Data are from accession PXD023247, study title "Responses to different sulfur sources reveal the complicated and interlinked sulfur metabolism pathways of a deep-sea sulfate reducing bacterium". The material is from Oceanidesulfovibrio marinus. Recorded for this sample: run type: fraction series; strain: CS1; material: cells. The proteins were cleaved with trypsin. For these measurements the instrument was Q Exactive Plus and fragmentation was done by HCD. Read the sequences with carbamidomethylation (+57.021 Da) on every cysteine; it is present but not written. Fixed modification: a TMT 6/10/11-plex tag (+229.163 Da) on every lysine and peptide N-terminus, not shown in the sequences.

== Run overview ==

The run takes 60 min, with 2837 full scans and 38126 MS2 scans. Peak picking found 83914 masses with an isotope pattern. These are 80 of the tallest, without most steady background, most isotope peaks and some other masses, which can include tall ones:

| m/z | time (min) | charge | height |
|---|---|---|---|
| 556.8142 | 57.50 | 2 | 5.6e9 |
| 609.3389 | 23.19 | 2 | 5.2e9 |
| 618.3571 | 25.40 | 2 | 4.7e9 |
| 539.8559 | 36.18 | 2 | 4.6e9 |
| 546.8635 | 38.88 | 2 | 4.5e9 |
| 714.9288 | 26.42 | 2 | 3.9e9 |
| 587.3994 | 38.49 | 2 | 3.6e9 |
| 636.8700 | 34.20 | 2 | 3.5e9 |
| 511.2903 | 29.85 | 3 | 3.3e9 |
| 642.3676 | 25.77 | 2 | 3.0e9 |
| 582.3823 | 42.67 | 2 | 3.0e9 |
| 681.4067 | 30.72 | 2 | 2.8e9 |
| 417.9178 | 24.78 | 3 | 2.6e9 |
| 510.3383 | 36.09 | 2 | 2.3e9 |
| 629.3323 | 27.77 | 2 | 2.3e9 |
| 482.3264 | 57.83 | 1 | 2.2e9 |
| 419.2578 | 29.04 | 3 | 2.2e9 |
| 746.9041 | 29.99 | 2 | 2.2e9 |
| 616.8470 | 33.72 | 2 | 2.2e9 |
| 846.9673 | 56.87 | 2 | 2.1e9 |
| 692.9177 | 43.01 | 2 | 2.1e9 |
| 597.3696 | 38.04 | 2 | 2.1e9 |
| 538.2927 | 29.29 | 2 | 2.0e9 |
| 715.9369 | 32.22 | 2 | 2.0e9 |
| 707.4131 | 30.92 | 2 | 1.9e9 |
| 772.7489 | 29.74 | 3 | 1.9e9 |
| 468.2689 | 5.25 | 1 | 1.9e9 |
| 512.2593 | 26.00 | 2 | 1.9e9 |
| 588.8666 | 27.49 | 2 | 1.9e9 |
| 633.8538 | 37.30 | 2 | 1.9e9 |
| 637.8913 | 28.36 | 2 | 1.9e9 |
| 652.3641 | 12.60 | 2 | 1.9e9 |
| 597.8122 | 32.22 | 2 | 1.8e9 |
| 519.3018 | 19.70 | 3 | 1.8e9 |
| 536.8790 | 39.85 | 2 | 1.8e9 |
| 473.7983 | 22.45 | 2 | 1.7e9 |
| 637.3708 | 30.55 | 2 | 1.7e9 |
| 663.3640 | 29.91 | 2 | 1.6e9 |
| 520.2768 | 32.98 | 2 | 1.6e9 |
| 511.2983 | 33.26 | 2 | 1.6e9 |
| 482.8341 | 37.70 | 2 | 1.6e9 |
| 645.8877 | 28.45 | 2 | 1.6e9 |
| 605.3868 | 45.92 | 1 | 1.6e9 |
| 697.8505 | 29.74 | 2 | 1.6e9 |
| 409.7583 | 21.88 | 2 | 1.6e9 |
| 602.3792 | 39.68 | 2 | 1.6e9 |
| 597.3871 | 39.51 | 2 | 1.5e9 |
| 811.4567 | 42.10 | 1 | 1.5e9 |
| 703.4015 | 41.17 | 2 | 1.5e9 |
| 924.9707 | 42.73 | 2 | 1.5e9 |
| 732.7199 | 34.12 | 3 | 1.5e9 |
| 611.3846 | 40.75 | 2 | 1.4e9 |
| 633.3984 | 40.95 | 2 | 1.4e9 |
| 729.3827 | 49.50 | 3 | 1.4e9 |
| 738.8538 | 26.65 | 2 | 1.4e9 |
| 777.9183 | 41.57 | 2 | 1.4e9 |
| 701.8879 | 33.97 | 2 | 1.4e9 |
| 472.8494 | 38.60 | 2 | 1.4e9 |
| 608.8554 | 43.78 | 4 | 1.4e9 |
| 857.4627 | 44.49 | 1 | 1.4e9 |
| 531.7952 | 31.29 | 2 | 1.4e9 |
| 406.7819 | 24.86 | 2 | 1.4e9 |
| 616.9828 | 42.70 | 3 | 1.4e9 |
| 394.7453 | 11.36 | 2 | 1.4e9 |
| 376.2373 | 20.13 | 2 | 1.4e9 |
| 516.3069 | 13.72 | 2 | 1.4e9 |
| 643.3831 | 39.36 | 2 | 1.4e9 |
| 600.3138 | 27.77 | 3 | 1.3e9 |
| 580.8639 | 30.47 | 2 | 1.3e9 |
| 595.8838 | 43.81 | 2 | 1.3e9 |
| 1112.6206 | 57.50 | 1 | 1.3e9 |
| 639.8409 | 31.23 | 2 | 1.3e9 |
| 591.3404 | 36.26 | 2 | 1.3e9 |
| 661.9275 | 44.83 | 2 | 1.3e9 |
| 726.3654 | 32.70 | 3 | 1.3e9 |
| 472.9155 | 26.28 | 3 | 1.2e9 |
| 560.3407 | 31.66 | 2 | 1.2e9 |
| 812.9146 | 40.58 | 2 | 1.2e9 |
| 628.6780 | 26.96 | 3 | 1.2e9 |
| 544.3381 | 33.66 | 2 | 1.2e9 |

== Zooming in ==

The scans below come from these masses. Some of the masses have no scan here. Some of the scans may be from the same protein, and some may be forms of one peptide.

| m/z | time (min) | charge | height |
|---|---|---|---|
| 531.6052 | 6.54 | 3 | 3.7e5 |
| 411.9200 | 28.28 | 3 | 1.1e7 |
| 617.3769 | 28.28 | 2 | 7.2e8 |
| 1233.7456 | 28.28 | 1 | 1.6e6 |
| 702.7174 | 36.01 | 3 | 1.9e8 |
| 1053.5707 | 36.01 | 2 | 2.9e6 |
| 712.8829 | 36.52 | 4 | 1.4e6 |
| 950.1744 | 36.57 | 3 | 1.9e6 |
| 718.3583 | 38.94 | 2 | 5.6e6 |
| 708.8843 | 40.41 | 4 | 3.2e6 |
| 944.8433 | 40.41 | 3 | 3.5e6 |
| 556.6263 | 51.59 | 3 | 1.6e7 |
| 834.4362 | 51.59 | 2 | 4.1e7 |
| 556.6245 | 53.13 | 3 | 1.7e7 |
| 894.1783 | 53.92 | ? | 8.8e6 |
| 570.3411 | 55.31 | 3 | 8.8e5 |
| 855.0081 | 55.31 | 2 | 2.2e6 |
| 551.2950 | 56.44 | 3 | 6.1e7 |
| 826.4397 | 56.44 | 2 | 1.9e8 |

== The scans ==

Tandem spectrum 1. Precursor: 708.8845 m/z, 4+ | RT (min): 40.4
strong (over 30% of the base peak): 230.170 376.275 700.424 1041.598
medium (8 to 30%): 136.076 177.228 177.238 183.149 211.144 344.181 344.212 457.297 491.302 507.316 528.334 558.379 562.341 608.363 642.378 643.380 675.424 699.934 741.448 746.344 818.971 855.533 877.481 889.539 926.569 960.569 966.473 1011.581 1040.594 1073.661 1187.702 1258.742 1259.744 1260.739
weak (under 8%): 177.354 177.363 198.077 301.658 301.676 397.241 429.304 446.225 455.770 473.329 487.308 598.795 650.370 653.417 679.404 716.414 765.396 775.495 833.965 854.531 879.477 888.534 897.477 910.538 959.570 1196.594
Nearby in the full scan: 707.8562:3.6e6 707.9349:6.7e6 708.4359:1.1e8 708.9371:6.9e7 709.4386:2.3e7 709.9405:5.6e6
Proposed sequence: GVTYDSGGLSLKPSN(+0.98)SMATMK, 95%
Protein: Probable cytosol aminopeptidase (pepA, A0ABX6NJZ2)
Fragment assignments: 136.076 = immonium Y, 230.170 = tag ion, 376.275 = y(1), 487.308 = b(3), 507.316 = y(2), 558.379 = SLK internal, 598.795 = y(9)²⁺, 608.363 = y(3), 650.370 = b(4), 679.404 = y(4), 765.396 = b(5), 818.971 = b(12)²⁺, 833.965 = y(11)²⁺, 877.481 = y(12)²⁺, 897.477 = y(6), 966.473 = b(8), 1196.594 = y(9)

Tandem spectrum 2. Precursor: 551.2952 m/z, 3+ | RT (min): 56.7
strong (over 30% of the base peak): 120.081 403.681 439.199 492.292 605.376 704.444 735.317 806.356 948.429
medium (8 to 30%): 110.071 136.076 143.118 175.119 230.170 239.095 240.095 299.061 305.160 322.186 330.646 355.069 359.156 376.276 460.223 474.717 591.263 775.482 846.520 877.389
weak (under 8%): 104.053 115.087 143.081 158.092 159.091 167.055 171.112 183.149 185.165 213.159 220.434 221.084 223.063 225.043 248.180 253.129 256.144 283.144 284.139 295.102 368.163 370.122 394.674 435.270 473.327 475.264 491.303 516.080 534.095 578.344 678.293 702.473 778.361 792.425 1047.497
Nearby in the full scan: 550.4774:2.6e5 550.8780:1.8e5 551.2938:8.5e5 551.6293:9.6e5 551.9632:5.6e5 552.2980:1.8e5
Proposed sequence: DDMSGAAAVLGLFR, 99%
Protein: Probable cytosol aminopeptidase (pepA, A0ABX6NJZ2)
Fragment assignments: 104.053 = immonium M, 115.087 = AA-CO internal, 120.081 = immonium F, 143.081 = AA internal, 143.118 = AV-CO internal, 158.092 = y(1)-NH3, 171.112 = AV internal, 175.119 = y(1), 185.165 = VL-CO internal, 213.159 = VL internal, 230.170 = tag ion, 305.160 = y(2)-NH3, 322.186 = y(2), 435.270 = y(3), 460.223 = b(2), 475.264 = y(4)-NH3, 492.292 = y(4), 591.263 = b(3), 605.376 = y(5), 678.293 = b(4), 704.444 = y(6), 735.317 = b(5), 775.482 = y(7), 778.361 = a(6), 806.356 = b(6), 846.520 = y(8), 877.389 = b(7), 948.429 = b(8), 1047.497 = b(9)

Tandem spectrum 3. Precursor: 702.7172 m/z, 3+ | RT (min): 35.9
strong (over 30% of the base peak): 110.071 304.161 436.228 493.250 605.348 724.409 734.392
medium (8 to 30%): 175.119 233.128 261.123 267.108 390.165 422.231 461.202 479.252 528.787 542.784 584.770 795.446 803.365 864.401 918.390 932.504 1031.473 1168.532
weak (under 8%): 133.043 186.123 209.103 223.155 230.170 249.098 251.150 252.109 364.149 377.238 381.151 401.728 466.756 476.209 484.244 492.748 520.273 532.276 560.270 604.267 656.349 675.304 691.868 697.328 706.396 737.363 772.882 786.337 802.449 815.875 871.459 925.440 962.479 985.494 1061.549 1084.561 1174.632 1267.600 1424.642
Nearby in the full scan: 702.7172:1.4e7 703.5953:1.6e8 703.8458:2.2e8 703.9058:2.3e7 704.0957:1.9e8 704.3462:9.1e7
Proposed sequence: GTSLDVCVLHAPGNAPIR, 90%
Protein: Probable cytosol aminopeptidase (pepA, A0ABX6NJZ2)
Fragment assignments: 110.071 = immonium H, 133.043 = immonium C(cam), 175.119 = y(1), 230.170 = tag ion, 466.756 = y(9)²⁺, 656.349 = b(10)²⁺, 691.868 = b(11)²⁺, 724.409 = y(7), 795.446 = y(8), 802.449 = b(6), 932.504 = y(9), 962.479 = b(7), 1061.549 = b(8), 1174.632 = b(9)
Probable co-eluting peptide: FLDEHNVPYEAVHLDQAQGDER, charge 4, m/z 703.59; its peaks: 304.161 = y(2), 476.209 = y(4), 604.267 = y(5), 605.348 = b(3), 675.304 = y(6), 734.392 = b(4), 803.365 = y(7), 918.390 = y(8), 985.494 = b(6), 1031.473 = y(9), 1084.561 = b(7), 1168.532 = y(10), 1267.600 = y(11)

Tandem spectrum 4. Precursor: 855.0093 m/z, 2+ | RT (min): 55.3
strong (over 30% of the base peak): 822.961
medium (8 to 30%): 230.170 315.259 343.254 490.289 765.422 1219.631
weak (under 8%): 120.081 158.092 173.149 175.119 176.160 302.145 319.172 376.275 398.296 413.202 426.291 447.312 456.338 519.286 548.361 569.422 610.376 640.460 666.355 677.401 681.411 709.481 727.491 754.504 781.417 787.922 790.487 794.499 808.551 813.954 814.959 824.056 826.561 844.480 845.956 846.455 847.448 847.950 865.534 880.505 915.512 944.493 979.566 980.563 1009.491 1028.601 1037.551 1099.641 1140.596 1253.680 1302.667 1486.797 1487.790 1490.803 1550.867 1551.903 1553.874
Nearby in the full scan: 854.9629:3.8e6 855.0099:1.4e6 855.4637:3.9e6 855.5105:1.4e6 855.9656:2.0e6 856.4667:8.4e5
Proposed sequence: LLLCDALAYAK, 99%
Protein: Probable cytosol aminopeptidase (pepA, A0ABX6NJZ2)
Fragment assignments: 230.170 = tag ion, 315.259 = a(1), 343.254 = b(1), 376.275 = y(1), 447.312 = y(2), 456.338 = b(2), 569.422 = b(3), 610.376 = y(3), 681.411 = y(4), 794.499 = y(5), 844.480 = b(5), 865.534 = y(6), 915.512 = b(6), 980.563 = y(7), 1028.601 = b(7), 1099.641 = b(8), 1140.596 = y(8), 1253.680 = y(9)

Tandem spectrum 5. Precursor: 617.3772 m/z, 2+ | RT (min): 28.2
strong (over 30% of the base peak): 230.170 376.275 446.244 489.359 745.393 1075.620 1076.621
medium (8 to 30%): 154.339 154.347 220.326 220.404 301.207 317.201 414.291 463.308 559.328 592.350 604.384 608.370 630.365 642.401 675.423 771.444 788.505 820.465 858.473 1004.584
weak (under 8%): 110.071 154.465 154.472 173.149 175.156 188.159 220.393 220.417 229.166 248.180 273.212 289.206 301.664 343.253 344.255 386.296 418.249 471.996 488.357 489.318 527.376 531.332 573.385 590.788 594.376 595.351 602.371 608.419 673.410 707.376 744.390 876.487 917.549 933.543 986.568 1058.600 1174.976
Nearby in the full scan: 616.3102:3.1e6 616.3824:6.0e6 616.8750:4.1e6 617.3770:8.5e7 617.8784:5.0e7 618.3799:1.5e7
Proposed sequence: SEIADIK, 99%
Protein: Probable cytosol aminopeptidase (pepA, A0ABX6NJZ2)
Fragment assignments: 230.170 = tag ion, 289.206 = a(1), 317.201 = b(1), 376.275 = y(1), 418.249 = a(2), 446.244 = b(2), 489.359 = y(2), 531.332 = a(3), 559.328 = b(3), 602.371 = a(4), 604.384 = y(3), 608.370 = prec-H2O²⁺, 630.365 = b(4), 675.423 = y(4), 745.393 = b(5), 788.505 = y(5), 858.473 = b(6), 917.549 = y(6)

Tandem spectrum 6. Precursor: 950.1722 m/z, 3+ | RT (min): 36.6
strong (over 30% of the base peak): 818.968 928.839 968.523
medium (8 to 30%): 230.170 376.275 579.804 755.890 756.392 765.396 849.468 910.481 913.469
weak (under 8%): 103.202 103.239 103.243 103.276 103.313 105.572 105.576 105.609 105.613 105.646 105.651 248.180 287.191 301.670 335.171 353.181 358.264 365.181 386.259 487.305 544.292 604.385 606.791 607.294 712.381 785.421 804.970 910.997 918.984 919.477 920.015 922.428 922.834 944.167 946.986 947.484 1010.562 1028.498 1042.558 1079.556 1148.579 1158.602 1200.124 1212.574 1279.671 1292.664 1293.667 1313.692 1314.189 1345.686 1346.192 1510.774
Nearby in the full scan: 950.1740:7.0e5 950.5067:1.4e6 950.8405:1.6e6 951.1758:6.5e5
Compared with scan 1, the neutral mass is about 15.99 Da heavier. Shared peaks include that scan's b(3), b(5), b(12)²⁺ and y(1). Moved by the same mass, divided by the ion's charge: that scan's y(6) to 913.469, y(9) to 1212.574, y(9)²⁺ to 606.791.
Proposed sequence: GVTYDSGGLSLKPSN(+0.98)SM(+15.99)ATMK, 50% or GVTYDSGGLSLKPSN(+0.98)SMATM(+15.99)K, 45%
Protein: Probable cytosol aminopeptidase (pepA, A0ABX6NJZ2)
Fragment assignments (top candidate): 230.170 = tag ion, 287.191 = b(1), 358.264 = a(2), 376.275 = y(1), 386.259 = b(2), 487.305 = b(3), 606.791 = y(9)²⁺, 607.294 = y(9)²⁺ M+1, 765.396 = b(5), 785.421 = y(10)²⁺, 818.968 = b(12)²⁺, 849.468 = y(6)-CH4SO, 913.469 = y(6), 928.839 = prec-CH4SO³⁺, 944.167 = prec-H2O³⁺, 968.523 = b(15)²⁺, 1010.562 = y(16)-CH4SO²⁺, 1028.498 = y(7), 1042.558 = y(16)²⁺, 1079.556 = b(9), 1148.579 = b(10)-H2O, 1212.574 = y(9), 1279.671 = b(11)

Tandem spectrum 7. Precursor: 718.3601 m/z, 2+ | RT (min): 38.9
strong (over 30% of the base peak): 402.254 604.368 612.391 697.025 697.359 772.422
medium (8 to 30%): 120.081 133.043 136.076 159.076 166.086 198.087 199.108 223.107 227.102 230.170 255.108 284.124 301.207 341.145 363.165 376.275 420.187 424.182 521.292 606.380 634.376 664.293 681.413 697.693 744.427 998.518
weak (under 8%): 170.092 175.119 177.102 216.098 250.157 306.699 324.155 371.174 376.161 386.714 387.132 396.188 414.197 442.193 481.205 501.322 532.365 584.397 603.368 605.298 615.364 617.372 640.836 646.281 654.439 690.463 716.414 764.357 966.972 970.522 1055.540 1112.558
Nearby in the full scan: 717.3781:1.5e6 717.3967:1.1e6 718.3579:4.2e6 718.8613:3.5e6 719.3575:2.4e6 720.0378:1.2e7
Proposed sequence: ATPLCPEGGTGF, 99%
Protein: Probable cytosol aminopeptidase (pepA, A0ABX6NJZ2)
Fragment assignments: 120.081 = immonium F, 133.043 = immonium C(cam), 166.086 = y(1), 198.087 = GGT-H2O internal, 216.098 = GGT internal, 223.107 = y(2), 230.170 = tag ion, 284.124 = PEG internal, 301.207 = b(1), 324.155 = y(3), 341.145 = PEGG internal, 363.165 = y(4)-H2O, 371.174 = PLC internal, 387.132 = CPE internal, 402.254 = b(2), 420.187 = y(5)-H2O, 442.193 = PEGGT internal, 584.397 = a(4), 612.391 = b(4), 646.281 = y(7)-H2O, 664.293 = y(7), 744.427 = a(5), 772.422 = b(5), 970.522 = a(7), 998.518 = b(7), 1055.540 = b(8), 1112.558 = b(9)

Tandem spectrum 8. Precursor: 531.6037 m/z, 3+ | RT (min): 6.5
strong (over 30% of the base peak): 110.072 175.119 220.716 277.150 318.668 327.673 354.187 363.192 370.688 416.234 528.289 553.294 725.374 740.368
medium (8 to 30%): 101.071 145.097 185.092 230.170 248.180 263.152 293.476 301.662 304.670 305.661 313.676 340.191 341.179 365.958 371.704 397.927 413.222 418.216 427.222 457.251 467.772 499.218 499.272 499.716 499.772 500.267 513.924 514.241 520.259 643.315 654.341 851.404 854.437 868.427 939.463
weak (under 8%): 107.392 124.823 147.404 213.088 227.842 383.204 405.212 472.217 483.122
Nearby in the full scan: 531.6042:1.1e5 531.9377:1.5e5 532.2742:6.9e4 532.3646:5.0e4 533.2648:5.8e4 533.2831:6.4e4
Proposed sequence: ADHTAQPDAGPQR, 99%
Protein: Probable cytosol aminopeptidase (pepA, A0ABX6NJZ2)
Fragment assignments: 101.071 = immonium Q, 110.072 = immonium H, 175.119 = y(1), 185.092 = PD-CO internal, 213.088 = PD internal, 230.170 = tag ion, 277.150 = b(3)²⁺, 318.668 = b(4)-H2O²⁺, 327.673 = b(4)²⁺, 354.187 = b(5)-H2O²⁺, 363.192 = b(5)²⁺, 370.688 = y(7)²⁺, 383.204 = y(3)-NH3, 416.234 = b(2), 418.216 = b(6)-H2O²⁺, 427.222 = b(6)²⁺, 457.251 = y(4), 528.289 = y(5), 553.294 = b(3), 643.315 = y(6), 654.341 = b(4), 725.374 = b(5), 740.368 = y(7), 851.404 = y(8)-NH3, 868.427 = y(8), 939.463 = y(9)

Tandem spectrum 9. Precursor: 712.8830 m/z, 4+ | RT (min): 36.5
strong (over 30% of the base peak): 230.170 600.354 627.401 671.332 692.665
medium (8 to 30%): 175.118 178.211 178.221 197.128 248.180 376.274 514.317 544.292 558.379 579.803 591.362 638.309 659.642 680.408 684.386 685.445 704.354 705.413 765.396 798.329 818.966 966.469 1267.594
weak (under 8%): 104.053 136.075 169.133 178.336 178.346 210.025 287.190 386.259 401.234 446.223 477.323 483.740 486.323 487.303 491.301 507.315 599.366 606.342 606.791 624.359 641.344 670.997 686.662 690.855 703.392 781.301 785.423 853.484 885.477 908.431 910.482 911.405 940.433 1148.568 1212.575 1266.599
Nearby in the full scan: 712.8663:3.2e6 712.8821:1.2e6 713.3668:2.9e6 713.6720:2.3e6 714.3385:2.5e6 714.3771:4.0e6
Compared with scan 1, the neutral mass is about 15.99 Da heavier. Shared peaks include scan 1's b(3), b(5), b(8), b(12)²⁺ and y(1). Moved by the same mass, divided by the ion's charge: scan 1's y(3) to 624.359, y(9) to 1212.575, y(9)²⁺ to 606.791, y(12)²⁺ to 885.477.
Proposed sequence: GVTYDSGGLSLKPSN(+0.98)SMATM(+15.99)K, 55% or GVTYDSGGLSLKPSN(+0.98)SM(+15.99)ATMK, 35%
Protein: Probable cytosol aminopeptidase (pepA, A0ABX6NJZ2)
Fragment assignments (top candidate): 104.053 = immonium M, 136.075 = immonium Y, 230.170 = tag ion, 287.190 = b(1), 376.274 = y(1), 386.259 = b(2), 487.303 = b(3), 606.342 = y(3)-H2O, 606.791 = y(9)²⁺, 624.359 = y(3), 765.396 = b(5), 785.423 = y(10)²⁺, 818.966 = b(12)²⁺, 885.477 = y(12)²⁺, 966.469 = b(8), 1148.568 = b(10)-H2O, 1212.575 = y(9)

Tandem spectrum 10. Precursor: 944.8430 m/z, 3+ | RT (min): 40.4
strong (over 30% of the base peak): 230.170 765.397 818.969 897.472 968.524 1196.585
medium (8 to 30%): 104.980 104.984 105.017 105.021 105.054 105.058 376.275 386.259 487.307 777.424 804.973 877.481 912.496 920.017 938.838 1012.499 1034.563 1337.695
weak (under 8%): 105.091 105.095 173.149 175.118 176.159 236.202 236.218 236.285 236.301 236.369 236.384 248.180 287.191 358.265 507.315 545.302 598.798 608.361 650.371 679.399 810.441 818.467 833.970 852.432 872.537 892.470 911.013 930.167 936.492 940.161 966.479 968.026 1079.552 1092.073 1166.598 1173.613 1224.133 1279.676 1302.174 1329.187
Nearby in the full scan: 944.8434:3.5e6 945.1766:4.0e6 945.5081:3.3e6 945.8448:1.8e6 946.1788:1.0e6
Same neutral mass as scan 1, at another charge and at about the same time. The peaks in common include scan 1's y(2), y(3), y(4), y(6), y(9), y(9)²⁺, y(11)²⁺ and y(12)²⁺.
Proposed sequence: GVTYDSGGLSLKPSN(+0.98)SMATMK, 99%
Protein: Probable cytosol aminopeptidase (pepA, A0ABX6NJZ2)
Fragment assignments: 230.170 = tag ion, 287.191 = b(1), 358.265 = a(2), 376.275 = y(1), 386.259 = b(2), 487.307 = b(3), 507.315 = y(2), 598.798 = y(9)²⁺, 608.361 = y(3), 650.371 = b(4), 679.399 = y(4), 765.397 = b(5), 777.424 = y(10)²⁺, 810.441 = y(5), 818.969 = b(12)²⁺, 833.970 = y(11)²⁺, 852.432 = b(6), 877.481 = y(12)²⁺, 897.472 = y(6), 911.013 = b(14)²⁺, 938.838 = prec-H2O³⁺, 966.479 = b(8), 968.524 = b(15)²⁺, 1012.499 = y(7), 1034.563 = y(16)²⁺, 1079.552 = b(9), 1092.073 = y(17)²⁺, 1166.598 = b(10), 1173.613 = y(18)²⁺, 1196.585 = y(9), 1224.133 = y(19)²⁺, 1279.676 = b(11)

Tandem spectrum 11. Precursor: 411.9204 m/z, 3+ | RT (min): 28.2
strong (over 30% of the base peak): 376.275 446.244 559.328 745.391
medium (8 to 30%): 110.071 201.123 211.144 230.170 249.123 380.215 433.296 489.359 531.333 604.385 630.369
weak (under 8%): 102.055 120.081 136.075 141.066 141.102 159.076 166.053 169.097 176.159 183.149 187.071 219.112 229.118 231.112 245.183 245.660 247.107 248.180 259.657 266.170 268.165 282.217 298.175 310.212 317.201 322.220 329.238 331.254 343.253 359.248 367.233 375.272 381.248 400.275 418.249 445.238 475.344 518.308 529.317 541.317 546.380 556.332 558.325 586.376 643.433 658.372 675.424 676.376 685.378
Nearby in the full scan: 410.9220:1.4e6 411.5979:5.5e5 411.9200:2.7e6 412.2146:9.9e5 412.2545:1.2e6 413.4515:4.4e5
Same neutral mass as scan 5, at another charge and at about the same time. Recurring here: that scan's b(2), b(3), b(4), b(5), y(1), y(2), y(3) and y(4).
Proposed sequence: SEIADIK, 99%
Protein: Probable cytosol aminopeptidase (pepA, A0ABX6NJZ2)
Fragment assignments: 102.055 = immonium E, 159.076 = AD-CO internal, 187.071 = AD internal, 201.123 = DI-CO internal, 229.118 = DI internal, 230.170 = tag ion, 245.183 = y(2)²⁺, 317.201 = b(1), 359.248 = y(1)-NH3, 376.275 = y(1), 418.249 = a(2), 446.244 = b(2), 489.359 = y(2), 531.333 = a(3), 541.317 = b(3)-H2O, 559.328 = b(3), 586.376 = y(3)-H2O, 604.385 = y(3), 630.369 = b(4), 675.424 = y(4), 745.391 = b(5)

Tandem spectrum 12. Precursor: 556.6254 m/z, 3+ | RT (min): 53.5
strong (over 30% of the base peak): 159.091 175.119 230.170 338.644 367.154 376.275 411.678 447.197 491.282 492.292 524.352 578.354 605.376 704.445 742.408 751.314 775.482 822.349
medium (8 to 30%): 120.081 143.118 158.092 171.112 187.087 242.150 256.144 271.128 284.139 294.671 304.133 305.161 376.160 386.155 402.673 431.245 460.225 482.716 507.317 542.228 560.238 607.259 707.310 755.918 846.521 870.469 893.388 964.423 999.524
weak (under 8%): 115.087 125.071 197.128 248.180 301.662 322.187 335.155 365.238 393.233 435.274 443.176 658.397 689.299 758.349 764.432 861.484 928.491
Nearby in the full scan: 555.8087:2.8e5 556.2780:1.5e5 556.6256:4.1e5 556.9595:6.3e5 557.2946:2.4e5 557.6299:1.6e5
Against scan 2, the neutral mass is about 15.99 Da heavier. The peaks in common include that scan's y(1), y(2), y(3), y(4), y(5), y(6), y(7) and y(8). Shifted by that mass: that scan's b(3) to 607.259, b(5) to 751.314, b(6) to 822.349, b(7) to 893.388, b(8) to 964.423.
Proposed sequence: DDM(+15.99)SGAAAVLGLFR, 99%
Protein: Probable cytosol aminopeptidase (pepA, A0ABX6NJZ2)
Fragment assignments: 120.081 = immonium F, 158.092 = y(1)-NH3, 175.119 = y(1), 230.170 = tag ion, 242.150 = AAV internal, 305.161 = y(2)-NH3, 322.187 = y(2), 435.274 = y(3), 460.225 = b(2), 492.292 = y(4), 605.376 = y(5), 607.259 = b(3), 704.445 = y(6), 751.314 = b(5), 758.349 = b(6)-CH4SO, 775.482 = y(7), 822.349 = b(6), 846.521 = y(8), 893.388 = b(7), 964.423 = b(8)

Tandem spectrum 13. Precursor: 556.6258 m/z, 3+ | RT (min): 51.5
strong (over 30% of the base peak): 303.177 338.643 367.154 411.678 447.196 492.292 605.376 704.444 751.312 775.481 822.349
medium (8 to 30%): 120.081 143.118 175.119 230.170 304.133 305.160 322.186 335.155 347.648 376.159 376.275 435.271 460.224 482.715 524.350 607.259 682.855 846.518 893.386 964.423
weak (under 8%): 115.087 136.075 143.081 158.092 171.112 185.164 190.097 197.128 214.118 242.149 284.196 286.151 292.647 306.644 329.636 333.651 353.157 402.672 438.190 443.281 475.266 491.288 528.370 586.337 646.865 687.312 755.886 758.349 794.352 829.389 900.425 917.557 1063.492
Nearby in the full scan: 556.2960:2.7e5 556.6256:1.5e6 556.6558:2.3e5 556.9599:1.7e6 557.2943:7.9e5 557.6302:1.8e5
The same precursor as scan 12, but 2 min earlier. Recurring here: that scan's y(1), y(2), y(3), y(4), y(5), y(6), y(7) and y(8).
Proposed sequence: DDM(+15.99)SGAAAVLGLFR, 99%
Protein: Probable cytosol aminopeptidase (pepA, A0ABX6NJZ2)
Fragment assignments: 115.087 = AA-CO internal, 120.081 = immonium F, 143.081 = AA internal, 143.118 = AV-CO internal, 158.092 = y(1)-NH3, 171.112 = AV internal, 175.119 = y(1), 214.118 = AAA internal, 230.170 = tag ion, 242.149 = AAV internal, 284.196 = AVL internal, 305.160 = y(2)-NH3, 322.186 = y(2), 435.271 = y(3), 460.224 = b(2), 475.266 = y(4)-NH3, 492.292 = y(4), 605.376 = y(5), 607.259 = b(3), 687.312 = b(5)-CH4SO, 704.444 = y(6), 751.312 = b(5), 758.349 = b(6)-CH4SO, 775.481 = y(7), 794.352 = a(6), 822.349 = b(6), 829.389 = b(7)-CH4SO, 846.518 = y(8), 893.386 = b(7), 900.425 = b(8)-CH4SO, 917.557 = y(9), 964.423 = b(8), 1063.492 = b(9)

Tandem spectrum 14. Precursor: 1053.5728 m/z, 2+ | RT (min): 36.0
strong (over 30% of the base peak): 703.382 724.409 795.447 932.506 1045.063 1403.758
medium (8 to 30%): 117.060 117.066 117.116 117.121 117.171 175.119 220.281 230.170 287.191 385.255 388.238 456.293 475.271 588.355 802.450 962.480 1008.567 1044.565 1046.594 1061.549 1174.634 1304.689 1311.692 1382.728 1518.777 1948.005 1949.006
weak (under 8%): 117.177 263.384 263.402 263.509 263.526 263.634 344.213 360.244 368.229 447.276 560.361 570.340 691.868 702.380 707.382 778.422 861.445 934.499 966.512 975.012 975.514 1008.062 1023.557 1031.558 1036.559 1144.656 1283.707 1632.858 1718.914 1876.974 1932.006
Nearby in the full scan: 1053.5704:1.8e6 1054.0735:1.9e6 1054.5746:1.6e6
The same neutral mass as scan 3, at another charge and at about the same time. The peaks in common include scan 3's b(7), b(8), b(9), b(11)²⁺, y(1), y(7), y(8) and y(9).
Proposed sequence: GTSLDVCVLHAPGNAPIR, 99%
Protein: Probable cytosol aminopeptidase (pepA, A0ABX6NJZ2)
Fragment assignments: 175.119 = y(1), 230.170 = tag ion, 287.191 = b(1), 360.244 = a(2), 368.229 = y(3)-NH3, 385.255 = y(3), 388.238 = b(2), 447.276 = a(3), 456.293 = y(4), 475.271 = b(3), 560.361 = a(4), 570.340 = y(5), 588.355 = b(4), 691.868 = b(11)²⁺, 702.380 = y(13)²⁺, 703.382 = b(5), 707.382 = y(7)-NH3, 724.409 = y(7), 778.422 = y(8)-NH3, 795.447 = y(8), 802.450 = b(6), 861.445 = b(15)²⁺, 932.506 = y(9), 962.480 = b(7), 966.512 = b(17)²⁺, 1044.565 = prec-H2O²⁺, 1045.063 = prec-NH3²⁺, 1061.549 = b(8), 1144.656 = y(11), 1174.634 = b(9), 1304.689 = y(12), 1311.692 = b(10), 1382.728 = b(11), 1403.758 = y(13), 1518.777 = y(14), 1718.914 = y(16), 1932.006 = b(17)

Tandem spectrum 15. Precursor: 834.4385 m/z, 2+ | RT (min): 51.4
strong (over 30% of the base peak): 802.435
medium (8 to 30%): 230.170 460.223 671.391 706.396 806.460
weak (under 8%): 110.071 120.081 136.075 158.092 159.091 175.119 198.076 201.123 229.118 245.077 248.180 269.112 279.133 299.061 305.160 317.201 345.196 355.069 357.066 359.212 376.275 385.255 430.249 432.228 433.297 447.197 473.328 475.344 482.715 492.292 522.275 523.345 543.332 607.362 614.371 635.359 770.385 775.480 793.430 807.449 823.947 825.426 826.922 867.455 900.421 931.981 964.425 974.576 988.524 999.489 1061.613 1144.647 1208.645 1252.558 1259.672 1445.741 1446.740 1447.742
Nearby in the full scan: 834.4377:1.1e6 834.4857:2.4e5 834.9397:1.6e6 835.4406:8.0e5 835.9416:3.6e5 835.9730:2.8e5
The same neutral mass as scan 13, at another charge and at about the same time. Shared peaks include that scan's b(2), b(8), y(1), y(4) and y(7).
Proposed sequence: DDM(+15.99)SGAAAVLGLFR, 99%
Protein: Probable cytosol aminopeptidase (pepA, A0ABX6NJZ2)
Fragment assignments: 120.081 = immonium F, 158.092 = y(1)-NH3, 175.119 = y(1), 230.170 = tag ion, 305.160 = y(2)-NH3, 317.201 = a(1), 345.196 = b(1), 432.228 = a(2), 460.223 = b(2), 492.292 = y(4), 775.480 = y(7), 802.435 = prec-CH4SO²⁺, 825.426 = prec-H2O²⁺, 900.421 = b(8)-CH4SO, 964.425 = b(8), 974.576 = y(10), 999.489 = b(9)-CH4SO, 1061.613 = y(11), 1144.647 = y(12)-CH4SO, 1208.645 = y(12), 1259.672 = y(13)-CH4SO

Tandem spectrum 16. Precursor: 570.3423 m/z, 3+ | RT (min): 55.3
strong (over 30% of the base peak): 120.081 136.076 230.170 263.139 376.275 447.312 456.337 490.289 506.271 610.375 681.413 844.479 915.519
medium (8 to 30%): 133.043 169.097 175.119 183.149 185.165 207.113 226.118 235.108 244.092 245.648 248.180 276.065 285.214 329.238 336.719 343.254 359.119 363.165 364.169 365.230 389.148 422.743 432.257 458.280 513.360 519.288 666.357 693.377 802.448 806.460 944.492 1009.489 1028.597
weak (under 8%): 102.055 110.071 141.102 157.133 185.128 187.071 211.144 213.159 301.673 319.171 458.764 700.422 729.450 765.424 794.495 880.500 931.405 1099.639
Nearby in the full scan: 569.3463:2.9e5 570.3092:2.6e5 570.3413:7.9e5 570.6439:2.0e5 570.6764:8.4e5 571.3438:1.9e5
The same neutral mass as scan 4, in a different charge state and at about the same time. The peaks in common include scan 4's b(6), b(7), b(8), y(1), y(2), y(3), y(4) and y(5).
Proposed sequence: LLLCDALAYAK, 99%
Protein: Probable cytosol aminopeptidase (pepA, A0ABX6NJZ2)
Fragment assignments: 133.043 = immonium C(cam), 136.076 = immonium Y, 230.170 = tag ion, 343.254 = b(1), 376.275 = y(1), 389.148 = LCD internal, 447.312 = y(2), 456.337 = b(2), 610.375 = y(3), 681.413 = y(4), 729.450 = b(4), 794.495 = y(5), 844.479 = b(5), 915.519 = b(6), 1028.597 = b(7), 1099.639 = b(8)

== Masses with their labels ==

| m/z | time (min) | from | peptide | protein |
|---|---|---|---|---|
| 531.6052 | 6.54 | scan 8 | ADHTAQPDAGPQR | pepA |
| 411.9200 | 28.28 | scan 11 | SEIADIK | pepA |
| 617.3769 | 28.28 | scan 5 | SEIADIK | pepA |
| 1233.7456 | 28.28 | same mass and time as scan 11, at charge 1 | SEIADIK | pepA |
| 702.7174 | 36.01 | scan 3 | GTSLDVCVLHAPGNAPIR | pepA |
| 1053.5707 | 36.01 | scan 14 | GTSLDVCVLHAPGNAPIR | pepA |
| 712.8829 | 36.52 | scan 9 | GVTYDSGGLSLKPSN(+0.98)SMATM(+15.99)K (site uncertain) | pepA |
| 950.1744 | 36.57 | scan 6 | GVTYDSGGLSLKPSN(+0.98)SM(+15.99)ATMK (site uncertain) | pepA |
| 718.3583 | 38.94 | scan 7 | ATPLCPEGGTGF | pepA |
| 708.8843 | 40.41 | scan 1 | GVTYDSGGLSLKPSN(+0.98)SMATMK | pepA |
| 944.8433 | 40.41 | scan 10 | GVTYDSGGLSLKPSN(+0.98)SMATMK | pepA |
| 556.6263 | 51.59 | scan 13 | DDM(+15.99)SGAAAVLGLFR | pepA |
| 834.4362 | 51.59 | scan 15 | DDM(+15.99)SGAAAVLGLFR | pepA |
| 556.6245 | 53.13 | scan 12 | DDM(+15.99)SGAAAVLGLFR | pepA |
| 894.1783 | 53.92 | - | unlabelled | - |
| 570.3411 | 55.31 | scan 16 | LLLCDALAYAK | pepA |
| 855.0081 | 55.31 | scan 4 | LLLCDALAYAK | pepA |
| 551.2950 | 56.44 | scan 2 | DDMSGAAAVLGLFR | pepA |
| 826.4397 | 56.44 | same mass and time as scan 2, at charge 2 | DDMSGAAAVLGLFR | pepA |

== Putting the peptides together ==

- Scans 1, 2, 3, 4, 5, 6, 7, 8, 9, 10, 11, 12, 13, 14, 15 and 16: 7 peptides of Probable cytosol aminopeptidase (pepA, A0ABX6NJZ2). These scans cover residues 67-84, 95-107, 298-332, 384-394, 459-465 and 505-516 of its 530 residues.